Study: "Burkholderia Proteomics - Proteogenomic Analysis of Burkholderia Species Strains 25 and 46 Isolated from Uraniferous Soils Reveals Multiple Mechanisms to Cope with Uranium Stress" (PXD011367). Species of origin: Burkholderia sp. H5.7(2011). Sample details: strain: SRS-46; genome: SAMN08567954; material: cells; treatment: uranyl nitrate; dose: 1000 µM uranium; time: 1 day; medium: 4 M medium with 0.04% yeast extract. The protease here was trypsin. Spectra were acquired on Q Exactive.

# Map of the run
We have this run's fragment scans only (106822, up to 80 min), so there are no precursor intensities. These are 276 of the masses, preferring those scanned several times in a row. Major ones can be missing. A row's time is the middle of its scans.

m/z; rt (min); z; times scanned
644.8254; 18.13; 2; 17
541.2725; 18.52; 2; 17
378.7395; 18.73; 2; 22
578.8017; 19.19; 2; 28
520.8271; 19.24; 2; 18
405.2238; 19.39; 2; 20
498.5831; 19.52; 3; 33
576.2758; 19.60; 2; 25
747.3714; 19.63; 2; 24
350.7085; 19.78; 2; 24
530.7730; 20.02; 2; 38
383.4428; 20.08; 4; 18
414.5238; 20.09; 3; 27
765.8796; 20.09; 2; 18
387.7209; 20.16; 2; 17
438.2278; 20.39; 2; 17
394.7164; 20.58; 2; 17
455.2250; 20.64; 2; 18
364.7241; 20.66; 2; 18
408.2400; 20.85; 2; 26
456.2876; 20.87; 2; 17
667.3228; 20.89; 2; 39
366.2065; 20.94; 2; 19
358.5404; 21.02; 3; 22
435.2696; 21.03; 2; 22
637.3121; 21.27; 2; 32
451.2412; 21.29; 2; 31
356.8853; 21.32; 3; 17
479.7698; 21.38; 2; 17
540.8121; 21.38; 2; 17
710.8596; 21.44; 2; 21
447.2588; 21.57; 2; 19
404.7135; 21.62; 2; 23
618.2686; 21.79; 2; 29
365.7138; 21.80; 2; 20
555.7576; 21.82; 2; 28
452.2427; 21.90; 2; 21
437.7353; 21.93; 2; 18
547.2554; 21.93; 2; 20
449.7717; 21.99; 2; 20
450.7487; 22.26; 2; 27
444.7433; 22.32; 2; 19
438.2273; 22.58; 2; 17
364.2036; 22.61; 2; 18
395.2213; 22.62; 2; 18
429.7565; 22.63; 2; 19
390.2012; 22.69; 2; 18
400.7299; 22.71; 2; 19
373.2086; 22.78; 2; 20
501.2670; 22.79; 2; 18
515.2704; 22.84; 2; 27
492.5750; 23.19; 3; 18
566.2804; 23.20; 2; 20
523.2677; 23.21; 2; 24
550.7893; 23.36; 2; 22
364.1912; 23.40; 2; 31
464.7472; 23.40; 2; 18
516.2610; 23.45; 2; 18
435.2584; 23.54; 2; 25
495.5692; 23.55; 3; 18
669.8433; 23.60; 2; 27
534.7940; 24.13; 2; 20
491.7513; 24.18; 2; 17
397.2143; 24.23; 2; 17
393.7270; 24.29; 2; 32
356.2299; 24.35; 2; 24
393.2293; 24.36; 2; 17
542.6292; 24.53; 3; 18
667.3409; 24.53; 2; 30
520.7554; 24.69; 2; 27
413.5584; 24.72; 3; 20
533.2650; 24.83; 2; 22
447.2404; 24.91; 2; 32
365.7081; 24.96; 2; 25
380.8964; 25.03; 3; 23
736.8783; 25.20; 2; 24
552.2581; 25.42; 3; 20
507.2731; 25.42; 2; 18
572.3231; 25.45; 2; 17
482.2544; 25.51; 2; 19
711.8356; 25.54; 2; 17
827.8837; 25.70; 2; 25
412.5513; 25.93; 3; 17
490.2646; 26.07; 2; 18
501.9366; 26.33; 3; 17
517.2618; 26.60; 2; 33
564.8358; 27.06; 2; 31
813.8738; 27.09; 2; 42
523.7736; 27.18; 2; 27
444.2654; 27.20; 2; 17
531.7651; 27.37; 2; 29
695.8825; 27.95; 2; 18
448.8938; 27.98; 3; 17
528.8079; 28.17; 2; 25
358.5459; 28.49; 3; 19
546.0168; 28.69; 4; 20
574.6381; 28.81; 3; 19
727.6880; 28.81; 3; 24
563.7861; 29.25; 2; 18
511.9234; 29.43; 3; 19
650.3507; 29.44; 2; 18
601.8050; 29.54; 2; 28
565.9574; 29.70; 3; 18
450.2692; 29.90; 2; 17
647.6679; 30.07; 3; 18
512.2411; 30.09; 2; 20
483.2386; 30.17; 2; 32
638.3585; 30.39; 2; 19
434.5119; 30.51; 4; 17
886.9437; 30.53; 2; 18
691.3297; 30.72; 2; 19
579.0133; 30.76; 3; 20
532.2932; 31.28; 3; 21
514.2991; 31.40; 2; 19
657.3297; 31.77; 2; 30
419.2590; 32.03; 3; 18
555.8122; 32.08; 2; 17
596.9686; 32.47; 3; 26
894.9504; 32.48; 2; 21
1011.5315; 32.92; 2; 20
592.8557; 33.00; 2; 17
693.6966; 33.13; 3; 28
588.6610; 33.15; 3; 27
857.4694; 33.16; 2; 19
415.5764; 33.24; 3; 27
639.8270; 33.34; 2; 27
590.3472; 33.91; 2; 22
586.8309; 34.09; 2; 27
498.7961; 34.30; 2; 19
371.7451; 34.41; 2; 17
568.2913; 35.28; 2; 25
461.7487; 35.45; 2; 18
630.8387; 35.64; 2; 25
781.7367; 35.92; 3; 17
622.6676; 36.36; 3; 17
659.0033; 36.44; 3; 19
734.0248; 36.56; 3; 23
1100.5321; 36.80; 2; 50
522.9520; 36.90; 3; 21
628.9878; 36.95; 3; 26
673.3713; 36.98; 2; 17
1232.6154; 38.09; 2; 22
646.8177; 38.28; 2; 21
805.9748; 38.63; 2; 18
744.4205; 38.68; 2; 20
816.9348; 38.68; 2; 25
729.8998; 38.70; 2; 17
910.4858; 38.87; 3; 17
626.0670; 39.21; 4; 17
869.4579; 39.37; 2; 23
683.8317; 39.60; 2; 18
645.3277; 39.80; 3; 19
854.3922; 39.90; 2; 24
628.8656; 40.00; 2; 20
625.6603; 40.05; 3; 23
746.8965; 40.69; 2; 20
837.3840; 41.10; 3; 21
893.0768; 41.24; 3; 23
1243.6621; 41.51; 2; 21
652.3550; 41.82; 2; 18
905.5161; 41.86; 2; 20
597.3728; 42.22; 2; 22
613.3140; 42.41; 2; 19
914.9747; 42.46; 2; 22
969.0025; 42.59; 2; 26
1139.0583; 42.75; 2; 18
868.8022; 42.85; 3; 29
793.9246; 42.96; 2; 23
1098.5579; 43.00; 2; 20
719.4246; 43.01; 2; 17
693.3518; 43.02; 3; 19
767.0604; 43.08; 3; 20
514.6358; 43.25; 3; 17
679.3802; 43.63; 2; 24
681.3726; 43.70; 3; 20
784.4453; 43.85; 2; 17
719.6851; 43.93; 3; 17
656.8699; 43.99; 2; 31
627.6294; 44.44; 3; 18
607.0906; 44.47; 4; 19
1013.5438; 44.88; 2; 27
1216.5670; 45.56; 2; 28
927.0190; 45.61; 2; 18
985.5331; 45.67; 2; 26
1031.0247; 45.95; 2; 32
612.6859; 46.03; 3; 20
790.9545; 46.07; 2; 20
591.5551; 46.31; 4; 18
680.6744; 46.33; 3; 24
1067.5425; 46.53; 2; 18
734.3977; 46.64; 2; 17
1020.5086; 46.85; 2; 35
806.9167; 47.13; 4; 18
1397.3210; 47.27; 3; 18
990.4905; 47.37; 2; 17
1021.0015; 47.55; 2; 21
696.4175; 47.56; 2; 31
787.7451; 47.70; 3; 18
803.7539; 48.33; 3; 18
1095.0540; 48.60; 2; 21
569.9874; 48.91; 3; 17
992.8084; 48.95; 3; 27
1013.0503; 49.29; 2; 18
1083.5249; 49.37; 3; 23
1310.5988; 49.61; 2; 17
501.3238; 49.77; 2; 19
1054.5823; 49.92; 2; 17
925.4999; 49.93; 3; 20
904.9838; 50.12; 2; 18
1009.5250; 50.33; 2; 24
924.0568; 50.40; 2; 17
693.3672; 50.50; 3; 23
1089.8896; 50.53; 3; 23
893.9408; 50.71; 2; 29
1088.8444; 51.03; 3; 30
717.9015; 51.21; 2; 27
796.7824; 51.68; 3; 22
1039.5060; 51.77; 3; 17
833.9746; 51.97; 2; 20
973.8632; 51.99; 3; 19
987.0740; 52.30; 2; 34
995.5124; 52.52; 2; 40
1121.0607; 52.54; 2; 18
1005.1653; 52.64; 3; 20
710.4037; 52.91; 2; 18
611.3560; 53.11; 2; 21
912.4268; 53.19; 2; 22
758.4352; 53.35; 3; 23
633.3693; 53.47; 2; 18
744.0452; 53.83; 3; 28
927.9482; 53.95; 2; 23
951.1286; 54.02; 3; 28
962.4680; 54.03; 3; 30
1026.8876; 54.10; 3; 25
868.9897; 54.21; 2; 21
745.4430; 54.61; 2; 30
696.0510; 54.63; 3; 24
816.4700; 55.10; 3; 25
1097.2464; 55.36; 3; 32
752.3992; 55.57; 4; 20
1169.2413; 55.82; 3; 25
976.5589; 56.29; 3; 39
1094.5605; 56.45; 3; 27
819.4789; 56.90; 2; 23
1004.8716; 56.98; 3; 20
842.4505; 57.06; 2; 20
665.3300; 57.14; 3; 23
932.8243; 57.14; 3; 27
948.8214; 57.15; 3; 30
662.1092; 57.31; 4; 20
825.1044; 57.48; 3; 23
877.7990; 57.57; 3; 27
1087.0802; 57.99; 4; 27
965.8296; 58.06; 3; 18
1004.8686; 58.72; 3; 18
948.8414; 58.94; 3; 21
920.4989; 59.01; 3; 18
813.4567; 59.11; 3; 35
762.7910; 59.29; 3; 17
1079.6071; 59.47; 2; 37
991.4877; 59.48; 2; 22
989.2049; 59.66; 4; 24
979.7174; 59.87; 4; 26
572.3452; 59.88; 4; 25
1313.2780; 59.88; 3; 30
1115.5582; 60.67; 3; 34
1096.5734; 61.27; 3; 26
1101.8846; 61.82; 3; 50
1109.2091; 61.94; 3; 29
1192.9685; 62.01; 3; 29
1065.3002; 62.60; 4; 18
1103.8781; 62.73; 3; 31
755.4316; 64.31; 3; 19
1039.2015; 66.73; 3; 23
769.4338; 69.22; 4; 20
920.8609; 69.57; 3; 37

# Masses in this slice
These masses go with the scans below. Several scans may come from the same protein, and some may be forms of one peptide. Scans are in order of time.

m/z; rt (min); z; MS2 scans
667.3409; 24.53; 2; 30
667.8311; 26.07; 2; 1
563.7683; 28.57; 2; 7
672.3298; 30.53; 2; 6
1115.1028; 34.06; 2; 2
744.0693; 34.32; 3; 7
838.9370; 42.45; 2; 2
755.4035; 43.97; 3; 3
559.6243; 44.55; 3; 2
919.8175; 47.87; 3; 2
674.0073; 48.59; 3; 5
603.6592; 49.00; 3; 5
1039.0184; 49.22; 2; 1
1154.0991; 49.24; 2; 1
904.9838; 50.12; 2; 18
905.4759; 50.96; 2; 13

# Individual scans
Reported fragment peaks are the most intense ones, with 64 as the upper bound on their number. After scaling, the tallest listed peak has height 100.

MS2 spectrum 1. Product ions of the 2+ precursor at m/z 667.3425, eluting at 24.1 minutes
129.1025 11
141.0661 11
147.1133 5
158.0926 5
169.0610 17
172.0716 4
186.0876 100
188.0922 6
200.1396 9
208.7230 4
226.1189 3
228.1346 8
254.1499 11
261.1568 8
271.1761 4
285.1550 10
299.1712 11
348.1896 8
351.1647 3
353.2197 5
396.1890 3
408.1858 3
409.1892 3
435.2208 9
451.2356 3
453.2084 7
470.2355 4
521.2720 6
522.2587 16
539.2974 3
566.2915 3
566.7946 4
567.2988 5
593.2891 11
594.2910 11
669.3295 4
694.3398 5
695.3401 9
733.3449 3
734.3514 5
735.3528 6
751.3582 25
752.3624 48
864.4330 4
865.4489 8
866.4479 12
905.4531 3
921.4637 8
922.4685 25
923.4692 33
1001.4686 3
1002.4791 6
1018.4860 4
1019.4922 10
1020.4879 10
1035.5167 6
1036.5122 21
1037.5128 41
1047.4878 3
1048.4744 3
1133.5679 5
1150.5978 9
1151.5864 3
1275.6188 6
Interpreted peaks: {"y1 +K": 147.1133, "y2 +N": 261.1568, "y3 +S": 348.1896, "y4 +S": 435.2208, "y5 +S": 522.2587, "y6 +A": 593.2891, "y7 +T": 694.3398, "y8 +G": 751.3582, "y9 +L": 864.4330, "y10 +G": 921.4637, "y11 +N": 1035.5167, "b2 +AN": 186.0876, "b3 +I": 299.1712, "b5 +NG": 470.2355, "y1-H2O": 129.1025, "y8-H2O": 733.3449, "y11-NH3": 1018.4860, "b2-NH3": 169.0610, "b4-NH3": 396.1890, "b5-NH3": 453.2084, "b6-NH3": 566.2915, "a2": 158.0926, "a3": 271.1761, "int. NG": 172.0716, "int. NI-CO": 200.1396, "int. NI": 228.1346, "int. ING": 285.1550}
Ranking: {"ANINGLGTASSSNK": "99%"}
Source protein: Porin (DF015_12240, A0AB74D8H2, Burkholderia ubonensis)

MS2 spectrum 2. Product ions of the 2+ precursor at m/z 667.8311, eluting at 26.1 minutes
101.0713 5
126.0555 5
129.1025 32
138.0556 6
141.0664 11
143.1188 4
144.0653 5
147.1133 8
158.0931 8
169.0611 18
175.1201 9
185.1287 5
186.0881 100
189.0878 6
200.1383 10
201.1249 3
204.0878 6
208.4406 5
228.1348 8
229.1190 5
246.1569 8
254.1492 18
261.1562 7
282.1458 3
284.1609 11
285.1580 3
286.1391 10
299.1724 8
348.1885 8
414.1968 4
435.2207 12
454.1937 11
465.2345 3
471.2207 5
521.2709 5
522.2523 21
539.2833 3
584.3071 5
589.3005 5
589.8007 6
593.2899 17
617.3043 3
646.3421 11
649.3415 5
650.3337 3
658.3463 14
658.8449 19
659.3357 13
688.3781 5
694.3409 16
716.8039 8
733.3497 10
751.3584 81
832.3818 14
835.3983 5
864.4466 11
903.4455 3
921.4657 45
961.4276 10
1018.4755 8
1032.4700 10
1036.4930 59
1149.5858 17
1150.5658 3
Compared with scan 1, the neutral mass is about 0.98 Da heavier. The peaks in common include that scan's y3, y4, y5, y6, y7, y8, y9 and y10. Shifted by that mass: that scan's b5 to 471.2207, y11 to 1036.4930.
Interpreted peaks: {"y1 +K": 147.1133, "y2 +N": 261.1562, "y3 +S": 348.1885, "y4 +S": 435.2207, "y5 +S": 522.2523, "y6 +A": 593.2899, "y7 +T": 694.3409, "y8 +G": 751.3584, "y9 +L": 864.4466, "y10 +G": 921.4657, "y11 +N(+0.98)": 1036.4930, "y12 +I": 1149.5858, "b2 +AN": 186.0881, "b3 +I": 299.1724, "b4 +N(+0.98)": 414.1968, "b5 +G": 471.2207, "b6 +L": 584.3071, "y1-H2O": 129.1025, "y8-H2O": 733.3497, "y11-H2O": 1018.4755, "b2-NH3": 169.0611, "b3-NH3": 282.1458, "b5-NH3": 454.1937, "a2": 158.0931, "int. NI-CO": 200.1383, "int. IN(+0.98)-CO": 201.1249, "int. NI": 228.1348, "int. IN(+0.98)": 229.1190, "int. IN(+0.98)G": 286.1391}
Ranking: {"ANIN(+0.98)GLGTASSSNK": "99%"}
Source protein: Porin (DF015_12240, A0AB74D8H2, Burkholderia ubonensis)

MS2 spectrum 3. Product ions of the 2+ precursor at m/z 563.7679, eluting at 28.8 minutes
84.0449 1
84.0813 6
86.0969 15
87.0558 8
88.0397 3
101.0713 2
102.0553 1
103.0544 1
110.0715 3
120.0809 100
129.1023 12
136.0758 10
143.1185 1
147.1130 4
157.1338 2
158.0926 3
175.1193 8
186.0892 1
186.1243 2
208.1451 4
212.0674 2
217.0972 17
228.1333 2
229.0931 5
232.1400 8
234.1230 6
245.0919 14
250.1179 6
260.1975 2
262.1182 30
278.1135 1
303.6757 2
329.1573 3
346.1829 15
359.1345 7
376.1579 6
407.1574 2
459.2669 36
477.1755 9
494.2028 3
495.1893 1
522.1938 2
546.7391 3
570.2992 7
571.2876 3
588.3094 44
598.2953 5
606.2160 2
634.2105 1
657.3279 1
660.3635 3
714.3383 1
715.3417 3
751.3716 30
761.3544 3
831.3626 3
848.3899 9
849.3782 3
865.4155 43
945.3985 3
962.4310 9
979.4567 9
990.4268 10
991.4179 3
Interpreted peaks: {"y1 +R": 175.1193, "y2 +G": 232.1400, "y3 +N": 346.1829, "y4 +I": 459.2669, "y5 +E": 588.3094, "y6 +Y": 751.3716, "y7 +N": 865.4155, "y8 +N": 979.4567, "b2 +FN": 262.1182, "b3 +N": 376.1579, "y1-NH3": 158.0926, "y3-NH3": 329.1573, "y5-H2O": 570.2992, "y5-NH3": 571.2876, "y7-NH3": 848.3899, "y8-NH3": 962.4310, "b2-NH3": 245.0919, "b3-NH3": 359.1345, "b4-NH3": 522.1938, "a2": 234.1230, "int. IN": 228.1333, "int. NN": 229.0931, "int. NY-CO": 250.1179, "int. NY": 278.1135, "int. NYE": 407.1574, "immonium E-H2O": 84.0449, "immonium L/I": 86.0969, "immonium N": 87.0558, "immonium E": 102.0553, "immonium F": 120.0809, "immonium Y": 136.0758}
Ranking: {"FNNYEINGR": "80%", "FNNYELNGR": "15%"}
Source protein: Porin (DF015_12240, A0AB74D8H2, Burkholderia ubonensis)

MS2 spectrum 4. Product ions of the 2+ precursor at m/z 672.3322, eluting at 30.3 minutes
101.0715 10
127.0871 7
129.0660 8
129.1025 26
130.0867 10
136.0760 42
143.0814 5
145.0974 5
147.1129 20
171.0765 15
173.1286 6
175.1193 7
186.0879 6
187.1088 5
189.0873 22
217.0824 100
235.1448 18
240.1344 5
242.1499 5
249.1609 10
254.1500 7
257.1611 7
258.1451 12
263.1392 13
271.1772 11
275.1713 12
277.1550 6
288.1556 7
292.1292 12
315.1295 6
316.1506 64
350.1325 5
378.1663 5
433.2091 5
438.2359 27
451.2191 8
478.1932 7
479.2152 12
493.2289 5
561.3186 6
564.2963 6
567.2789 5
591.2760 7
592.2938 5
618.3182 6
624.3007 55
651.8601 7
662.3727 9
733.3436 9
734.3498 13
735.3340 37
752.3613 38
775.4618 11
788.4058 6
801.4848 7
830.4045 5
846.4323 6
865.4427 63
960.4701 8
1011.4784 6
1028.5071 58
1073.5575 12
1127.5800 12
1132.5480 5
Interpreted peaks: {"y1 +K": 147.1129, "y2 +Q": 275.1713, "y3 +Y": 438.2359, "y4 +E": 567.2789, "y5 +G": 624.3007, "y6 +Q": 752.3613, "y7 +L": 865.4427, "y8 +Y": 1028.5071, "y9 +V": 1127.5800, "y9++": 564.2963, "b2 +TD": 217.0824, "b3 +V": 316.1506, "b4 +Y": 479.2152, "b5 +L": 592.2938, "y1-H2O": 129.1025, "y1-NH3": 130.0867, "y2-H2O": 257.1611, "y2-NH3": 258.1451, "y6-H2O": 734.3498, "y6-NH3": 735.3340, "y8-NH3": 1011.4784, "a2": 189.0873, "a3": 288.1556, "a4": 451.2191, "int. QG": 186.0879, "int. VY-CO": 235.1448, "int. LQ": 242.1499, "int. YL-CO": 249.1609, "int. VY": 263.1392, "int. YL": 277.1550, "int. YQ": 292.1292, "int. QGE": 315.1295, "int. GEY": 350.1325, "int. DVY": 378.1663, "int. QGEY": 478.1932, "immonium Q": 101.0715, "immonium Y": 136.0760}
Ranking: {"TDVYLQGEYQK": "99%"}
Source protein: Porin (DF015_12240, A0AB74D8H2, Burkholderia ubonensis)

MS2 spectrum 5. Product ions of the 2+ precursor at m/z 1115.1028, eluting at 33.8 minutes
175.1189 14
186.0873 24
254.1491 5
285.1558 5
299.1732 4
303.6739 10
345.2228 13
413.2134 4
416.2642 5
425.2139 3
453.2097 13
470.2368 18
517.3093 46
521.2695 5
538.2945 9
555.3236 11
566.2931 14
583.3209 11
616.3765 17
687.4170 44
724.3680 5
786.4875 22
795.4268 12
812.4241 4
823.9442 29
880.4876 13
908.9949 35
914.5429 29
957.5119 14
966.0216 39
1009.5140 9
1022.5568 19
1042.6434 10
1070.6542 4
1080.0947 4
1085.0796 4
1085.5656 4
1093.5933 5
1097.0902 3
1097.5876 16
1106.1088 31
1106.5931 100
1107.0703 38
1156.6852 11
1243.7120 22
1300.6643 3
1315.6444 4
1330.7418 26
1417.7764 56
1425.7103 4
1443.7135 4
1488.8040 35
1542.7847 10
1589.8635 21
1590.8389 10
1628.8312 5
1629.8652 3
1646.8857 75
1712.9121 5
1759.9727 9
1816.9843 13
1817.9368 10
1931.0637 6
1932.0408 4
Against scan 1, the neutral mass is about 895.52 Da heavier. The peaks in common include that scan's b2, b3 and b5. Moved by the same mass: scan 1's y1 to 1042.6434 (y10 here), y2 to 1156.6852 (y11 here), y3 to 1243.7120 (y12 here), y4 to 1330.7418 (y13 here), y5 to 1417.7764 (y14 here).
Interpreted peaks: {"y1 +R": 175.1189, "y3 +GL": 345.2228, "y4 +A": 416.2642, "y5 +T": 517.3093, "y6 +V": 616.3765, "y7 +A": 687.4170, "y8 +V": 786.4875, "y9 +Q": 914.5429, "y10 +K": 1042.6434, "y11 +N": 1156.6852, "y12 +S": 1243.7120, "y13 +S": 1330.7418, "y14 +S": 1417.7764, "y15 +A": 1488.8040, "y16 +T": 1589.8635, "y16++": 795.4268, "y17 +G": 1646.8857, "y17++": 823.9442, "y18 +L": 1759.9727, "y18++": 880.4876, "y19 +G": 1816.9843, "y19++": 908.9949, "y20++ +N": 966.0216, "y21++ +I": 1022.5568, "b2 +AN": 186.0873, "b3 +I": 299.1732, "b4 +N": 413.2134, "b5 +G": 470.2368, "b6 +L": 583.3209, "b9 +GTA": 812.4241, "b14": 1315.6444, "b15 +Q": 1443.7135, "b16 +V": 1542.7847, "b18 +AV": 1712.9121, "y17-NH3": 1629.8652, "y20-NH3++": 957.5119, "b5-NH3": 453.2097, "b6-NH3": 566.2931, "b8-NH3": 724.3680, "b15-H2O": 1425.7103, "a6": 555.3236, "precursor-H2O++": 1106.1088, "precursor-NH3++": 1106.5931, "int. ING": 285.1558}
Ranking: {"ANINGLGTASSSNKQVAVTAGLR": "99%"}
Source protein: Porin (DF015_12240, A0AB74D8H2, Burkholderia ubonensis)

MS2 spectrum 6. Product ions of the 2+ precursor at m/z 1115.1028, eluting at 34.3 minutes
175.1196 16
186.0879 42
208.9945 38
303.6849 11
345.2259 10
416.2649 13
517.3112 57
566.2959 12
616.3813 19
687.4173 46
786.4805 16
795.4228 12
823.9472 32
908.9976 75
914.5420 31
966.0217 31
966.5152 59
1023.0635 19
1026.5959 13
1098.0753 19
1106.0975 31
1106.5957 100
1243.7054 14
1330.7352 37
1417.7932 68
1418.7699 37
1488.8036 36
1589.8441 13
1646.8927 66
The same precursor as scan 5 and at about the same time. Shared peaks include that scan's y14, y15, y16, y16++, y17, y17++, y19++ and y20++.
Interpreted peaks: {"y1 +R": 175.1196, "y3 +GL": 345.2259, "y4 +A": 416.2649, "y5 +T": 517.3112, "y6 +V": 616.3813, "y7 +A": 687.4173, "y8 +V": 786.4805, "y9 +Q": 914.5420, "y12 +SNK": 1243.7054, "y13 +S": 1330.7352, "y14 +S": 1417.7932, "y15 +A": 1488.8036, "y16 +T": 1589.8441, "y16++": 795.4228, "y17 +G": 1646.8927, "y17++": 823.9472, "y19++ +GL": 908.9976, "y20++ +N": 966.0217, "b2 +AN": 186.0879, "b6-NH3": 566.2959, "precursor-H2O++": 1106.0975, "precursor-NH3++": 1106.5957, "y20++ iso1": 966.5152}
Ranking: {"ANINGLGTASSSNKQVAVTAGLR": "99%"}
Source protein: Porin (DF015_12240, A0AB74D8H2, Burkholderia ubonensis)

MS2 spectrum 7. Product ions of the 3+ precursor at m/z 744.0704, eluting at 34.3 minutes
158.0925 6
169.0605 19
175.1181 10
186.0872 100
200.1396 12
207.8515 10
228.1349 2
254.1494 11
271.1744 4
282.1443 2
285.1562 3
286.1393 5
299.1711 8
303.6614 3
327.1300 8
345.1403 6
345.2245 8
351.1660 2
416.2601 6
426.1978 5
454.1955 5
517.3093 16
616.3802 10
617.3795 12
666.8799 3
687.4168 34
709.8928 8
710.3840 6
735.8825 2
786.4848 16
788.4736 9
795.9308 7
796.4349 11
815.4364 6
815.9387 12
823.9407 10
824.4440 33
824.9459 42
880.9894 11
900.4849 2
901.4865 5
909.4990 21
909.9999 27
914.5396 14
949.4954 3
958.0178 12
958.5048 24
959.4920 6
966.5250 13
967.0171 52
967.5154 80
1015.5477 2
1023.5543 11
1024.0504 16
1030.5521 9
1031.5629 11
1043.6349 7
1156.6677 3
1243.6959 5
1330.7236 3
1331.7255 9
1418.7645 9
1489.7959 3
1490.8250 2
Interpreted peaks: {"y1 +R": 175.1181, "y3 +GL": 345.2245, "y4 +A": 416.2601, "y5 +T": 517.3093, "y6 +V": 616.3802, "y7 +A": 687.4168, "y8 +V": 786.4848, "y9 +Q": 914.5396, "y13": 1331.7255, "y14 +S": 1418.7645, "y14++": 709.8928, "y15 +A": 1489.7959, "y16++ +T": 795.9308, "y17++ +G": 824.4440, "y18++ +L": 880.9894, "y19++ +G": 909.4990, "y20++ +N": 966.5250, "b2 +AN": 186.0872, "b3 +I": 299.1711, "y17-H2O++": 815.4364, "y17-NH3++": 815.9387, "y19-H2O++": 900.4849, "b2-NH3": 169.0605, "b3-NH3": 282.1443, "a2": 158.0925, "a3": 271.1744, "int. NI-CO": 200.1396, "int. NI": 228.1349, "int. ING": 285.1562, "y16++ iso1": 796.4349, "y17++ iso1": 824.9459, "y19++ iso1": 909.9999}
Ranking: {"ANINGLGTASSSDKQVAVTAGLR": "99%"}
Source protein: Porin (DF015_12240, A0AB74D8H2, Burkholderia ubonensis) (or a close relative)

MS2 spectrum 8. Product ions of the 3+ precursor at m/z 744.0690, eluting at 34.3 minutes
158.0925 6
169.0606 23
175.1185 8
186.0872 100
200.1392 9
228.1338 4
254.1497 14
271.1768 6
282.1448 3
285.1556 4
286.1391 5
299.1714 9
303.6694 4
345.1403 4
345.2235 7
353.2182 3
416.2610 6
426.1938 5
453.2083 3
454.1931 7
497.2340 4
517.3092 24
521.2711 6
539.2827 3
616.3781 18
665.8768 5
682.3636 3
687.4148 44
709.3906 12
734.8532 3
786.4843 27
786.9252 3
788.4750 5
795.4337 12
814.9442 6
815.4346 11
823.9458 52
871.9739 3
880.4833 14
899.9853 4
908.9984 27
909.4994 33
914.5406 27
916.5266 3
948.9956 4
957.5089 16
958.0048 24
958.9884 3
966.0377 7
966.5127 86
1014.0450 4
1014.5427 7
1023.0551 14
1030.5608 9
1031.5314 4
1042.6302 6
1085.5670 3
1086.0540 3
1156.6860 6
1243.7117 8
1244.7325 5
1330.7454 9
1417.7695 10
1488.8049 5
Interpreted peaks: {"y1 +R": 175.1185, "y3 +GL": 345.2235, "y4 +A": 416.2610, "y5 +T": 517.3092, "y6 +V": 616.3781, "y7 +A": 687.4148, "y8 +V": 786.4843, "y9 +Q": 914.5406, "y10 +K": 1042.6302, "y11 +N": 1156.6860, "y12 +S": 1243.7117, "y13 +S": 1330.7454, "y13++": 665.8768, "y14 +S": 1417.7695, "y14++": 709.3906, "y15 +A": 1488.8049, "y16++ +T": 795.4337, "y17++ +G": 823.9458, "y18++ +L": 880.4833, "y19++ +G": 908.9984, "b2 +AN": 186.0872, "b3 +I": 299.1714, "y16-NH3++": 786.9252, "y17-H2O++": 814.9442, "y17-NH3++": 815.4346, "y18-NH3++": 871.9739, "y19-H2O++": 899.9853, "y20-NH3++": 957.5089, "y21-NH3++": 1014.0450, "b2-NH3": 169.0606, "b3-NH3": 282.1448, "b5-NH3": 453.2083, "a2": 158.0925, "a3": 271.1768, "int. NI-CO": 200.1392, "int. NI": 228.1338, "int. ING": 285.1556, "y19++ iso1": 909.4994, "y20-NH3++ iso1": 958.0048, "y21-NH3++ iso1": 1014.5427}
Ranking: {"ANINGLGTASSSNKQVAVTAGLR as its M+1 isotope": "90%"}
Source protein: Porin (DF015_12240, A0AB74D8H2, Burkholderia ubonensis)

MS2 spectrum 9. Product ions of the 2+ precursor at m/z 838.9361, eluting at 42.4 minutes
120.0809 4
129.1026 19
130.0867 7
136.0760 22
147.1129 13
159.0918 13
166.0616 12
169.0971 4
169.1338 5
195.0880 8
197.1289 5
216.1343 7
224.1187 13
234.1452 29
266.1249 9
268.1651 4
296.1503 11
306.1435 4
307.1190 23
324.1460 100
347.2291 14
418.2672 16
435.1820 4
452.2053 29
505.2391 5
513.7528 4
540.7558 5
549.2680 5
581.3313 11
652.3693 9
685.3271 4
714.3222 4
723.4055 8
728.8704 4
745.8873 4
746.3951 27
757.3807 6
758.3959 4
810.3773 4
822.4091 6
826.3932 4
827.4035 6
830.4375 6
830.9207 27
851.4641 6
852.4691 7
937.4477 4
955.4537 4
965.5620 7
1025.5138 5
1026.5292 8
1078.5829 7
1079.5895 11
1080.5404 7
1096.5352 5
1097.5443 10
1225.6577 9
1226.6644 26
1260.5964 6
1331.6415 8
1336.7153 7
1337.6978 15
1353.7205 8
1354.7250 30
Interpreted peaks: {"y1 +K": 147.1129, "y2 +S": 234.1452, "y3 +L": 347.2291, "y4 +A": 418.2672, "y5 +Y": 581.3313, "y6 +A": 652.3693, "y7 +A": 723.4055, "y8 +Q": 851.4641, "y10 +NL": 1078.5829, "y11 +F": 1225.6577, "y12 +Q": 1353.7205, "y13++ +H": 745.8873, "b2 +WH": 324.1460, "b3 +Q": 452.2053, "b6 +FNL": 826.3932, "b9 +QAA": 1096.5352, "y1-H2O": 129.1026, "y1-NH3": 130.0867, "y2-H2O": 216.1343, "b3-NH3": 435.1820, "a2": 296.1503, "int. HQ": 266.1249, "int. AAY": 306.1435, "immonium F": 120.0809, "immonium Y": 136.0760, "immonium W": 159.0918}
Ranking: {"WHQFNLQAAYALSK": "99%"}
Source protein: Porin (DF015_12240, A0AB74D8H2, Burkholderia ubonensis)

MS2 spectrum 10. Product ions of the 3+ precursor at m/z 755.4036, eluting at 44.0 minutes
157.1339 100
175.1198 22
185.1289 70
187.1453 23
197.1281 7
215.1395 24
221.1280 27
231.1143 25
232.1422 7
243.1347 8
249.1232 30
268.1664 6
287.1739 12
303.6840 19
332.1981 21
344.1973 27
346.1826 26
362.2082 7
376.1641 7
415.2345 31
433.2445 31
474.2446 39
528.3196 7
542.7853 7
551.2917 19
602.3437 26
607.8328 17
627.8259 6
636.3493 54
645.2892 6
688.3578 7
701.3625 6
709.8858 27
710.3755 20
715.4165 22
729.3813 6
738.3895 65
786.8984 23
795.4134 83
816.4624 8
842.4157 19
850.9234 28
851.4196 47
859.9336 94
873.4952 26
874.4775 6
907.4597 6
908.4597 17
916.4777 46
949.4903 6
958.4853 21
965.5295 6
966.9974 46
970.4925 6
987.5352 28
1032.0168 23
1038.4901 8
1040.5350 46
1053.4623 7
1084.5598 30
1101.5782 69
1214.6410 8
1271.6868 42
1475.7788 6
Interpreted peaks: {"y1 +R": 175.1198, "y2 +G": 232.1422, "y3 +N": 346.1826, "y4 +Q": 474.2446, "y5 +K": 602.3437, "y6 +L": 715.4165, "y7 +T": 816.4624, "y8 +G": 873.4952, "y9 +N": 987.5352, "y10 +N": 1101.5782, "y10++": 551.2917, "y11++ +I": 607.8328, "y12 +G": 1271.6868, "y12++": 636.3493, "y13++ +F": 709.8858, "y14 +G": 1475.7788, "y14++": 738.3895, "y15++ +N": 795.4134, "y16++ +E": 859.9336, "y17++ +L": 916.4777, "y18++ +T": 966.9974, "y19++ +F": 1040.5350, "b2 +AI": 185.1289, "b3 +F": 332.1981, "b4 +T": 433.2445, "y10-NH3": 1084.5598, "y10-NH3++": 542.7853, "y12-NH3++": 627.8259, "y13-NH3++": 701.3625, "y14-H2O++": 729.3813, "y15-NH3++": 786.8984, "y16-H2O++": 850.9234, "y16-NH3++": 851.4196, "y17-H2O++": 907.4597, "y18-NH3++": 958.4853, "y19-NH3++": 1032.0168, "b4-H2O": 415.2345, "b5-H2O": 528.3196, "a2": 157.1339, "int. TL-CO": 187.1453, "int. TL-H2O": 197.1281, "int. TL": 215.1395, "int. FT-CO": 221.1280, "int. FT-H2O": 231.1143, "int. LE": 243.1347, "int. FT": 249.1232, "int. IFT-H2O": 344.1973, "int. IFT": 362.2082, "int. NGFG": 376.1641}
Ranking: {"AIFTLENGFGINNGTLKQNGR": "99%"}
Source protein: Porin (DF015_12240, A0AB74D8H2, Burkholderia ubonensis)

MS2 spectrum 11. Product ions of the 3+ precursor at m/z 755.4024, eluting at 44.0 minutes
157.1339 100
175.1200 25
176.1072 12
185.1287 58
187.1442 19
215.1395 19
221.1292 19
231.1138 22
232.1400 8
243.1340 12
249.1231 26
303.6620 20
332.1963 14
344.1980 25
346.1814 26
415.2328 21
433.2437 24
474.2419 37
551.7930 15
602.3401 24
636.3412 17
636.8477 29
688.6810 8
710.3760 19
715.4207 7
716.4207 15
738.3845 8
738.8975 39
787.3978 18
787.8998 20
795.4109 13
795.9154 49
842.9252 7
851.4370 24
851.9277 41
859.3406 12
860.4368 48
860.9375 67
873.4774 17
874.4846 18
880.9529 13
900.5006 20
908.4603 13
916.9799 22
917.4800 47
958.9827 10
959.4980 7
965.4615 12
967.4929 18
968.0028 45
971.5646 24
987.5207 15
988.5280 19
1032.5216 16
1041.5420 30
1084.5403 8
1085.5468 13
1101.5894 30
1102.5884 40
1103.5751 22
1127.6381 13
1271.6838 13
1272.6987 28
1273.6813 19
Same precursor as scan 10 and at about the same time. Recurring here: that scan's y6, y8, y9, y10, y12, y12++, y14++ and y15++.
Interpreted peaks: {"y1 +R": 175.1200, "y2 +G": 232.1400, "y3 +N": 346.1814, "y4 +Q": 474.2419, "y5 +K": 602.3401, "y6 +L": 715.4207, "y8 +GT": 873.4774, "y9 +N": 987.5207, "y10 +N": 1101.5894, "y12 +GI": 1271.6838, "y12++": 636.3412, "y14++ +GF": 738.3845, "y15++ +N": 795.4109, "b2 +AI": 185.1287, "b3 +F": 332.1963, "b4 +T": 433.2437, "y10-NH3": 1084.5403, "b4-H2O": 415.2328, "b10-H2O": 1032.5216, "a2": 157.1339, "y8 iso1": 874.4846, "y10 iso1": 1102.5884}
Ranking: {"AIFTLENGFGINNGTLKQNGR": "99%"}
Source protein: Porin (DF015_12240, A0AB74D8H2, Burkholderia ubonensis)

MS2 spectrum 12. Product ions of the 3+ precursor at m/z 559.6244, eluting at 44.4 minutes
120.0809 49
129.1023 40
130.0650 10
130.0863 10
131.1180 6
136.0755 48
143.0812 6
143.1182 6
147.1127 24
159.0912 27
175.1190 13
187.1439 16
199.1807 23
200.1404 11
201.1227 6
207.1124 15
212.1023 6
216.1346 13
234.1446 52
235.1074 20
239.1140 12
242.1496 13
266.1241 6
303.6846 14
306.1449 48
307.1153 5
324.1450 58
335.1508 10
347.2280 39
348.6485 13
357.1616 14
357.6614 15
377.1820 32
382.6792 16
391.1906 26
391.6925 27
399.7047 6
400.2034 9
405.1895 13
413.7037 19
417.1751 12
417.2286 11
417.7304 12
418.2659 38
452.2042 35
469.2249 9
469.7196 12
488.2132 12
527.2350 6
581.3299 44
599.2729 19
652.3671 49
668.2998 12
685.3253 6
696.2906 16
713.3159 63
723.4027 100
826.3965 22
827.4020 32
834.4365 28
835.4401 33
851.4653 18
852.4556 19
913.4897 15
Same neutral mass as scan 9, in a different charge state, but 2 min later. The peaks in common include scan 9's y1, y2, y3, y4, y5, y6, y7 and y8.
Interpreted peaks: {"y1 +K": 147.1127, "y2 +S": 234.1446, "y3 +L": 347.2280, "y4 +A": 418.2659, "y5 +Y": 581.3299, "y6 +A": 652.3671, "y7 +A": 723.4027, "y8 +Q": 851.4653, "b2 +WH": 324.1450, "b3 +Q": 452.2042, "b4 +F": 599.2729, "b5 +N": 713.3159, "b5++": 357.1616, "b6 +L": 826.3965, "b6++": 413.7037, "y1-H2O": 129.1023, "y1-NH3": 130.0863, "y2-H2O": 216.1346, "y4-NH3++": 201.1227, "y8-NH3": 834.4365, "y8-H2O++": 417.2286, "b5-NH3": 696.2906, "b5-NH3++": 348.6485, "b6-NH3++": 405.1895, "a5": 685.3253, "int. AA": 143.0812, "int. AY-CO": 207.1124, "int. AY": 235.1074, "int. LQ": 242.1496, "int. HQ": 266.1241, "int. AAY": 306.1449, "int. AAYA": 377.1820, "int. HQFN": 527.2350, "immonium F": 120.0809, "immonium Y": 136.0755, "immonium W": 159.0912}
Ranking: {"WHQFNLQAAYALSK": "99%"}
Source protein: Porin (DF015_12240, A0AB74D8H2, Burkholderia ubonensis)

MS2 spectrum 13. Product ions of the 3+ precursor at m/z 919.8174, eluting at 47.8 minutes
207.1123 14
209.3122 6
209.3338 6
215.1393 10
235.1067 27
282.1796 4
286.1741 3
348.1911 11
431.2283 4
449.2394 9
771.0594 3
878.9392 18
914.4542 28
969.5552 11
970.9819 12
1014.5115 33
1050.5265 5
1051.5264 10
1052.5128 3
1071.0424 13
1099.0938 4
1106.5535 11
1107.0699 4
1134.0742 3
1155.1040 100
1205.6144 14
Interpreted peaks: {"y9": 969.5552, "y16++": 878.9392, "y17++ +A": 914.4542, "y18++ +L": 970.9819, "y19++ +S": 1014.5115, "y20++ +L": 1071.0424, "y21++ +A": 1106.5535, "y22++ +P": 1155.1040, "y23++ +T": 1205.6144, "b2 +YA": 235.1067, "b3 +L": 348.1911, "b4 +T": 449.2394, "b4-H2O": 431.2283, "a2": 207.1123, "int. LT": 215.1393, "int. PAL": 282.1796, "int. ALT": 286.1741}
Ranking: {"YALTPALSLAGSYTYTDGRIVGQS(+27.99)PK": "30%"}
Source protein: Porin (DF015_12240, A0AB74D8H2, Burkholderia ubonensis), if the peptide is right

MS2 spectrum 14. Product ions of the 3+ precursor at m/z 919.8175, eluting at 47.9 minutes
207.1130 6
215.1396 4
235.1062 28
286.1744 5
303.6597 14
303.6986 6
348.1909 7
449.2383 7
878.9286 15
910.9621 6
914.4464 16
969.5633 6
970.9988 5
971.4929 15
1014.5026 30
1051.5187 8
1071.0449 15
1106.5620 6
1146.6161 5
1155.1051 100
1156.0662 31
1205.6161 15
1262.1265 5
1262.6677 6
Interpreted peaks: {"y16++": 878.9286, "y17++ +A": 914.4464, "y19++ +SL": 1014.5026, "y20++ +L": 1071.0449, "y21++ +A": 1106.5620, "y23++ +TP": 1205.6161, "b2 +YA": 235.1062, "b3 +L": 348.1909, "b4 +T": 449.2383, "a2": 207.1130, "int. LT": 215.1396, "int. ALT": 286.1744}
Ranking: {"YALTPALSLAGSYTYTDGRIVGQS(+27.99)PK": "10%", "YALTPALSLAGS(+27.99)YTYTDGRIVGQSPK": "10%", "YALTPALSLAGSYT(+27.99)YTDGRIVGQSPK": "5%", "YALTPALSLAGSYTYT(+27.99)DGRIVGQSPK": "5%"}
Source protein: Porin (DF015_12240, A0AB74D8H2, Burkholderia ubonensis), if the peptide is right

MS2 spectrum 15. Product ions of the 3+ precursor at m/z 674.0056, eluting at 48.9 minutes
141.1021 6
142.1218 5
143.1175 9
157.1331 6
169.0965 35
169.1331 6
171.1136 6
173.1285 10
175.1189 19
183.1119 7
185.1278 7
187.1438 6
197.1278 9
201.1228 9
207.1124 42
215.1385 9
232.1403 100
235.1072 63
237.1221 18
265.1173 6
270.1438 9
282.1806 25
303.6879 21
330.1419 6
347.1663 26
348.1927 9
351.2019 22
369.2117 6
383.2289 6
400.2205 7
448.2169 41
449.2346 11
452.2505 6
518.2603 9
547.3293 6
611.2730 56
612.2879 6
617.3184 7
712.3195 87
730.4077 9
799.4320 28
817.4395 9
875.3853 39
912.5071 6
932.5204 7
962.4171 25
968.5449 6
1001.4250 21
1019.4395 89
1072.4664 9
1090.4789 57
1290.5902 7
Interpreted peaks: {"y1 +R": 175.1189, "y2 +G": 232.1403, "y3 +D": 347.1663, "y4 +T": 448.2169, "y5 +Y": 611.2730, "y6 +T": 712.3195, "y7 +Y": 875.3853, "y8 +S": 962.4171, "y9 +G": 1019.4395, "y10 +A": 1090.4789, "y12 +SL": 1290.5902, "b2 +YA": 235.1072, "b3 +L": 348.1927, "b4 +T": 449.2346, "b6 +PA": 617.3184, "b7 +L": 730.4077, "b8 +S": 817.4395, "y3-NH3": 330.1419, "y9-H2O": 1001.4250, "y10-H2O": 1072.4664, "b8-H2O": 799.4320, "b9-H2O": 912.5071, "a2": 207.1124, "int. PA-CO": 141.1021, "int. AL-CO": 157.1331, "int. PA": 169.0965, "int. LS-CO": 173.1285, "int. LS-H2O": 183.1119, "int. AL": 185.1278, "int. LT-CO": 187.1438, "int. LT-H2O": 197.1278, "int. LS": 201.1228, "int. LT": 215.1385, "int. YT-CO": 237.1221, "int. YT": 265.1173, "int. TPA": 270.1438, "int. PAL": 282.1806, "int. PALS": 369.2117, "int. ALTP": 383.2289}
Ranking: {"YALTPALSLAGSYTYTDGR": "99%"}
Source protein: Porin (DF015_12240, A0AB74D8H2, Burkholderia ubonensis)

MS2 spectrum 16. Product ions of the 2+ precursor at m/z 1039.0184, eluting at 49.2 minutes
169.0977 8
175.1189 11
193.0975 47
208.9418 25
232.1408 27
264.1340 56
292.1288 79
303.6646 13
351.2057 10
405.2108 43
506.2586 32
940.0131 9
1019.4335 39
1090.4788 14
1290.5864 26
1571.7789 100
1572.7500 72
Interpreted peaks: {"y1 +R": 175.1189, "y2 +G": 232.1408, "y9": 1019.4335, "y10 +A": 1090.4788, "y12 +SL": 1290.5864, "y15 +PAL": 1571.7789, "b2 +(+57.02)-YA": 292.1288, "b3 +L": 405.2108, "b4 +T": 506.2586, "a1": 193.0975, "a2": 264.1340, "int. PA": 169.0977}
Ranking: {"(+57.02)-YALTPALSLAGSYTYTDGR": "40%"}
Source protein: Porin (DF015_12240, A0AB74D8H2, Burkholderia ubonensis), if the peptide is right

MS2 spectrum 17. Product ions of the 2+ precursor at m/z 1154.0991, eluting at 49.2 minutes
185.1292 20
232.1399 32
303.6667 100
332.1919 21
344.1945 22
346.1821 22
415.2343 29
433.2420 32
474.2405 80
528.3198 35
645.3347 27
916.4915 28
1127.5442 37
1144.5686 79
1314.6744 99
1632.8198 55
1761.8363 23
Relative to scan 10, this peptide measures about 42.99 Da heavier. Recurring here: scan 10's b2, b3, b4, y2, y3 and y4. Shifted by that mass: that scan's y5 to 645.3347, y8 to 916.4915, y10 to 1144.5686, y12 to 1314.6744.
Interpreted peaks: {"y2 +GR": 232.1399, "y3 +N": 346.1821, "y4 +Q": 474.2405, "y5 +K(+43.01)": 645.3347, "y8 +GTL": 916.4915, "y10 +NN": 1144.5686, "y12 +GI": 1314.6744, "y15 +NGF": 1632.8198, "y16 +E": 1761.8363, "b2 +AI": 185.1292, "b3 +F": 332.1919, "b4 +T": 433.2420, "y10-NH3": 1127.5442, "b4-H2O": 415.2343, "b5-H2O": 528.3198}
Ranking: {"AIFTLENGFGINNGTLK(+43.01)QNGR": "90%"}
Source protein: Porin (DF015_12240, A0AB74D8H2, Burkholderia ubonensis)

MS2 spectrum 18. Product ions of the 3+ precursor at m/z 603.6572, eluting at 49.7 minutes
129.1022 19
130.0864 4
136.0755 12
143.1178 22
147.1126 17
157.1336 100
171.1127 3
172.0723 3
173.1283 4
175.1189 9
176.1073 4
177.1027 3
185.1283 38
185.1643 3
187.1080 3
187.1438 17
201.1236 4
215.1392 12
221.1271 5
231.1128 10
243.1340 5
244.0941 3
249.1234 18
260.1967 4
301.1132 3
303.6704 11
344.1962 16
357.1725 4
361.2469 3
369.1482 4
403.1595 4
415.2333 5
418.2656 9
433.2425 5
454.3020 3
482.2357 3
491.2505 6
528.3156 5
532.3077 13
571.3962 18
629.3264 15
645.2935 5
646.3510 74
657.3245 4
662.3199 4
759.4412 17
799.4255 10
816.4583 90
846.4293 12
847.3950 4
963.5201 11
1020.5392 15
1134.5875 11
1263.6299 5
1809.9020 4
Relative to scan 11, this peptide measures about 455.24 Da lighter. The peaks in common include scan 11's b2 and b4. Moved by the same mass: scan 11's y10 to 646.3510 (y6 here), y12 to 816.4583 (y8 here).
Interpreted peaks: {"y1 +K": 147.1126, "y2 +L": 260.1967, "y3 +T": 361.2469, "y4 +G": 418.2656, "y5 +N": 532.3077, "y6 +N": 646.3510, "y7 +I": 759.4412, "y8 +G": 816.4583, "y9 +F": 963.5201, "y10 +G": 1020.5392, "y11 +N": 1134.5875, "y12 +E": 1263.6299, "b2 +AI": 185.1283, "b4 +FT": 433.2425, "b8": 846.4293, "y1-H2O": 129.1022, "y1-NH3": 130.0864, "y4-NH3++": 201.1236, "y6-NH3": 629.3264, "y8-NH3": 799.4255, "b4-H2O": 415.2333, "b5-H2O": 528.3156, "a2": 157.1336, "int. GI-CO": 143.1178, "int. GI": 171.1127, "int. NG": 172.0723, "int. TL-CO": 187.1438, "int. TL": 215.1392, "int. FT-CO": 221.1271, "int. FT-H2O": 231.1128, "int. LE": 243.1340, "int. EN": 244.0941, "int. FT": 249.1234, "int. ENG": 301.1132, "int. FTLE": 491.2505}
Ranking: {"AIFTLENGFGINNGTLK": "99%"}
Source protein: Porin (DF015_12240, A0AB74D8H2, Burkholderia ubonensis)

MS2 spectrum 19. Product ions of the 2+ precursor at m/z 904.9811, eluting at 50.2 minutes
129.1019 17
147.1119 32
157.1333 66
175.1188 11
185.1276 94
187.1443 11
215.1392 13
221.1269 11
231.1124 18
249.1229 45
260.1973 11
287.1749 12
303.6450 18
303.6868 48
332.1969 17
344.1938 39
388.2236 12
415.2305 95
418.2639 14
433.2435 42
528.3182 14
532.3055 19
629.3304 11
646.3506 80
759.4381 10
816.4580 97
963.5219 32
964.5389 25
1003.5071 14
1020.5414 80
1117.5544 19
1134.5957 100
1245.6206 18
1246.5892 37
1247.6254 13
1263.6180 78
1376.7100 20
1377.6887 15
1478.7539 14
The same neutral mass as scan 18, in a different charge state. Shared peaks include scan 18's y5, y6, y7, y8, y9, y10, y11 and y12.
Interpreted peaks: {"y1 +K": 147.1119, "y2 +L": 260.1973, "y4 +GT": 418.2639, "y5 +N": 532.3055, "y6 +N": 646.3506, "y7 +I": 759.4381, "y8 +G": 816.4580, "y9 +F": 963.5219, "y10 +G": 1020.5414, "y11 +N": 1134.5957, "y12 +E": 1263.6180, "y13 +L": 1376.7100, "b2 +AI": 185.1276, "b3 +F": 332.1969, "b4 +T": 433.2435, "y1-H2O": 129.1019, "y6-NH3": 629.3304, "y10-NH3": 1003.5071, "y11-NH3": 1117.5544, "y12-H2O": 1245.6206, "y12-NH3": 1246.5892, "b4-H2O": 415.2305, "b5-H2O": 528.3182, "a2": 157.1333, "int. TL-CO": 187.1443, "int. TL": 215.1392, "int. FT-CO": 221.1269, "int. FT-H2O": 231.1124, "int. FT": 249.1229}
Ranking: {"AIFTLENGFGINNGTLK": "99%"}
Source protein: Porin (DF015_12240, A0AB74D8H2, Burkholderia ubonensis)

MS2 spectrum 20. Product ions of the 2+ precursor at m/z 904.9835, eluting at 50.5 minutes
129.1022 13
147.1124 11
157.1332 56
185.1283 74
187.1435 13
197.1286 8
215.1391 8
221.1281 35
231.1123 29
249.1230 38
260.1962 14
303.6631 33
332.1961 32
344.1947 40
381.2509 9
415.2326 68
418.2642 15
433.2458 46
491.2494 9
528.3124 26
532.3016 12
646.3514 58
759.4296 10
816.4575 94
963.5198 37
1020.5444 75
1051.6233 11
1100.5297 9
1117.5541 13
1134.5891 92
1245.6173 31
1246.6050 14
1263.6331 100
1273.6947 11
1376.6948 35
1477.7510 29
Same neutral mass as scan 18, in a different charge state. The peaks in common include scan 18's y5, y6, y7, y8, y9, y10, y11 and y12.
Interpreted peaks: {"y1 +K": 147.1124, "y2 +L": 260.1962, "y4 +GT": 418.2642, "y5 +N": 532.3016, "y6 +N": 646.3514, "y7 +I": 759.4296, "y8 +G": 816.4575, "y9 +F": 963.5198, "y10 +G": 1020.5444, "y11 +N": 1134.5891, "y12 +E": 1263.6331, "y13 +L": 1376.6948, "y14 +T": 1477.7510, "b2 +AI": 185.1283, "b3 +F": 332.1961, "b4 +T": 433.2458, "y1-H2O": 129.1022, "y11-NH3": 1117.5541, "y12-H2O": 1245.6173, "y12-NH3": 1246.6050, "b4-H2O": 415.2326, "b5-H2O": 528.3124, "a2": 157.1332, "int. TL-CO": 187.1435, "int. TL-H2O": 197.1286, "int. TL": 215.1391, "int. FT-CO": 221.1281, "int. FT-H2O": 231.1123, "int. FT": 249.1230, "int. FTLE": 491.2494}
Ranking: {"AIFTLENGFGINNGTLK": "99%"}
Source protein: Porin (DF015_12240, A0AB74D8H2, Burkholderia ubonensis)

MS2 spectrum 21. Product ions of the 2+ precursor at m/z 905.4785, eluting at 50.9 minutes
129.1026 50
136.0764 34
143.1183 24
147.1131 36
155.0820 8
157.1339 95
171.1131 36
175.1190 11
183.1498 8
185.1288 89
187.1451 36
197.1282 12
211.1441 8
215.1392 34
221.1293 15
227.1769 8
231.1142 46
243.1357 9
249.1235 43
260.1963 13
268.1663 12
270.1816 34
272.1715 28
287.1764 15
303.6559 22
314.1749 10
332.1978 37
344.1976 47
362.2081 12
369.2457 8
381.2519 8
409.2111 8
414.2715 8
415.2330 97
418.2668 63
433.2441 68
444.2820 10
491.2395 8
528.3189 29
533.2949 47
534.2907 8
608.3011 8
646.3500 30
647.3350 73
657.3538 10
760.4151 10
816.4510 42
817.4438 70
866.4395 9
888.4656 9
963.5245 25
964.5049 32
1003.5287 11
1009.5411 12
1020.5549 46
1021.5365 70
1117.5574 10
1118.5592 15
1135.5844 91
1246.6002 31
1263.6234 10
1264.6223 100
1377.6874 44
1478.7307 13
Against scan 20, this peptide measures about 0.99 Da heavier. The peaks in common include that scan's b2, b3, b4, y1, y2 and y4. Shifted by that mass: scan 20's y5 to 533.2949, y6 to 647.3350, y7 to 760.4151, y8 to 817.4438, y9 to 964.5049.
Interpreted peaks: {"y1 +K": 147.1131, "y2 +L": 260.1963, "y4 +GT": 418.2668, "y5 +N(+0.98)": 533.2949, "y6 +N": 647.3350, "y7 +I": 760.4151, "y8 +G": 817.4438, "y9 +F": 964.5049, "y10 +G": 1021.5365, "y11 +N": 1135.5844, "y12 +E": 1264.6223, "y13 +L": 1377.6874, "y14 +T": 1478.7307, "b2 +AI": 185.1288, "b3 +F": 332.1978, "b4 +T": 433.2441, "y1-H2O": 129.1026, "y10-H2O": 1003.5287, "y11-H2O": 1117.5574, "y11-NH3": 1118.5592, "y12-H2O": 1246.6002, "b4-H2O": 415.2330, "b5-H2O": 528.3189, "b6-H2O": 657.3538, "a2": 157.1339, "int. GI-CO": 143.1183, "int. GI": 171.1131, "int. TL-CO": 187.1451, "int. TL-H2O": 197.1282, "int. TL": 215.1392, "int. FT-CO": 221.1293, "int. FT-H2O": 231.1142, "int. LE": 243.1357, "int. FT": 249.1235, "int. IFT-H2O": 344.1976, "int. IFT": 362.2081}
Ranking: {"AIFTLENGFGINN(+0.98)GTLK": "99%"}
Source protein: Porin (DF015_12240, A0AB74D8H2, Burkholderia ubonensis)

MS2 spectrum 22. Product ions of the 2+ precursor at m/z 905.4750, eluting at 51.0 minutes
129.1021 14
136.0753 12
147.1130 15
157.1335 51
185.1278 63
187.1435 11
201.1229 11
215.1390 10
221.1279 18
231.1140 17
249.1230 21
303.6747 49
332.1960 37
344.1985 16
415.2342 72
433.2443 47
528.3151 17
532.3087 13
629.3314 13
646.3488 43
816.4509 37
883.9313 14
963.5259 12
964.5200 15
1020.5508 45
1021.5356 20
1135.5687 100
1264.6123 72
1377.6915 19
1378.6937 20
The same precursor as scan 21 and at about the same time. A modification may sit on another residue here, which would move the fragments between the two sites. Recurring here: that scan's b2, b3, b4, y1, y11, y12 and y13.
Interpreted peaks: {"y1 +K": 147.1130, "y5": 532.3087, "y6 +N": 646.3488, "y8 +GI": 816.4509, "y9 +F": 963.5259, "y10 +G": 1020.5508, "y11 +N(+0.98)": 1135.5687, "y12 +E": 1264.6123, "y13 +L": 1377.6915, "b2 +AI": 185.1278, "b3 +F": 332.1960, "b4 +T": 433.2443, "y1-H2O": 129.1021, "y6-NH3": 629.3314, "b4-H2O": 415.2342, "b5-H2O": 528.3151, "a2": 157.1335, "int. TL-CO": 187.1435, "int. TL": 215.1390, "int. FT-CO": 221.1279, "int. FT-H2O": 231.1140, "int. FT": 249.1230, "y13 iso1": 1378.6937}
Ranking: {"AIFTLEN(+0.98)GFGINNGTLK": "98%"}
Source protein: Porin (DF015_12240, A0AB74D8H2, Burkholderia ubonensis)

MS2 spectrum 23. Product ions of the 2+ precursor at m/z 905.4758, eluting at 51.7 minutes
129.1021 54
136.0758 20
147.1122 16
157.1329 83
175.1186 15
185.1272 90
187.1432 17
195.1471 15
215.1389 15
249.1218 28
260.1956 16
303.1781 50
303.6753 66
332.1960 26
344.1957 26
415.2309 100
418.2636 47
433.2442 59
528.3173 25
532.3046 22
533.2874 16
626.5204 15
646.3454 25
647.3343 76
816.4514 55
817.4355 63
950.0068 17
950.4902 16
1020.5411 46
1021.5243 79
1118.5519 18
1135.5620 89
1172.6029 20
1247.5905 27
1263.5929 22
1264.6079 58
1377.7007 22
The same precursor as scan 22. A modification may sit on another residue here, which would move the fragments between the two sites. Recurring here: scan 22's b2, b3, b4, y1, y11, y12 and y13.
Interpreted peaks: {"y1 +K": 147.1122, "y2 +L": 260.1956, "y4 +GT": 418.2636, "y5 +N(+0.98)": 533.2874, "y6 +N": 647.3343, "y8 +GI": 817.4355, "y10 +GF": 1021.5243, "y11 +N": 1135.5620, "y12 +E": 1264.6079, "y13 +L": 1377.7007, "b2 +AI": 185.1272, "b3 +F": 332.1960, "b4 +T": 433.2442, "y1-H2O": 129.1021, "y11-NH3": 1118.5519, "y12-NH3": 1247.5905, "b4-H2O": 415.2309, "b5-H2O": 528.3173, "a2": 157.1329, "int. TL-CO": 187.1432, "int. TL": 215.1389, "int. FT": 249.1218}
Ranking: {"AIFTLENGFGINN(+0.98)GTLK": "85%", "AIFTLEN(+0.98)GFGINNGTLK": "5%", "AIFTLENGFGIN(+0.98)NGTLK": "5%"}
Source protein: Porin (DF015_12240, A0AB74D8H2, Burkholderia ubonensis)

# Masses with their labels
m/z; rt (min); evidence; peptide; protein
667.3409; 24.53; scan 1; ANINGLGTASSSNK; Porin (A0AB74D8H2)
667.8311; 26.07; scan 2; ANIN(+0.98)GLGTASSSNK; Porin (A0AB74D8H2)
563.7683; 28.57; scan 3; FNNYEINGR (I or L uncertain); Porin (A0AB74D8H2)
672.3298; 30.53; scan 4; TDVYLQGEYQK; Porin (A0AB74D8H2)
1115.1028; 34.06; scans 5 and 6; ANINGLGTASSSNKQVAVTAGLR; Porin (A0AB74D8H2)
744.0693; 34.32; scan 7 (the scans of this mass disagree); ANINGLGTASSSDKQVAVTAGLR; Porin (A0AB74D8H2) (or a close relative)
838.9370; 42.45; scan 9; WHQFNLQAAYALSK; Porin (A0AB74D8H2)
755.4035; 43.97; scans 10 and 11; AIFTLENGFGINNGTLKQNGR; Porin (A0AB74D8H2)
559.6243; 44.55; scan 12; WHQFNLQAAYALSK; Porin (A0AB74D8H2)
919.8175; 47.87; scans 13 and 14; YALTPALSLAGSYTYTDGRIVGQS(+27.99)PK (only a guess); Porin (A0AB74D8H2), if the peptide is right
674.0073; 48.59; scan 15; YALTPALSLAGSYTYTDGR; Porin (A0AB74D8H2)
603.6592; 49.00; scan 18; AIFTLENGFGINNGTLK; Porin (A0AB74D8H2)
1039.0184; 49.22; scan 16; (+57.02)-YALTPALSLAGSYTYTDGR (only a guess); Porin (A0AB74D8H2), if the peptide is right
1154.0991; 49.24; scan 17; AIFTLENGFGINNGTLK(+43.01)QNGR; Porin (A0AB74D8H2)
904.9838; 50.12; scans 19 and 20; AIFTLENGFGINNGTLK; Porin (A0AB74D8H2)
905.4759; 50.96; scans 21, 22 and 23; AIFTLENGFGINN(+0.98)GTLK; Porin (A0AB74D8H2)

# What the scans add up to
- Scans 1, 2, 3, 4, 5, 6, 7, 8, 9, 10, 11, 12, 15, 17, 18, 19, 20, 21, 22 and 23: 9 peptides of Porin (DF015_12240, A0AB74D8H2, Burkholderia ubonensis). These scans cover residues 72-92, 286-313, 321-334, 336-346 and 356-378 of its 381 residues. 1 of the peptides could also come from a close relative. Scans 13, 14 and 16 may belong here too.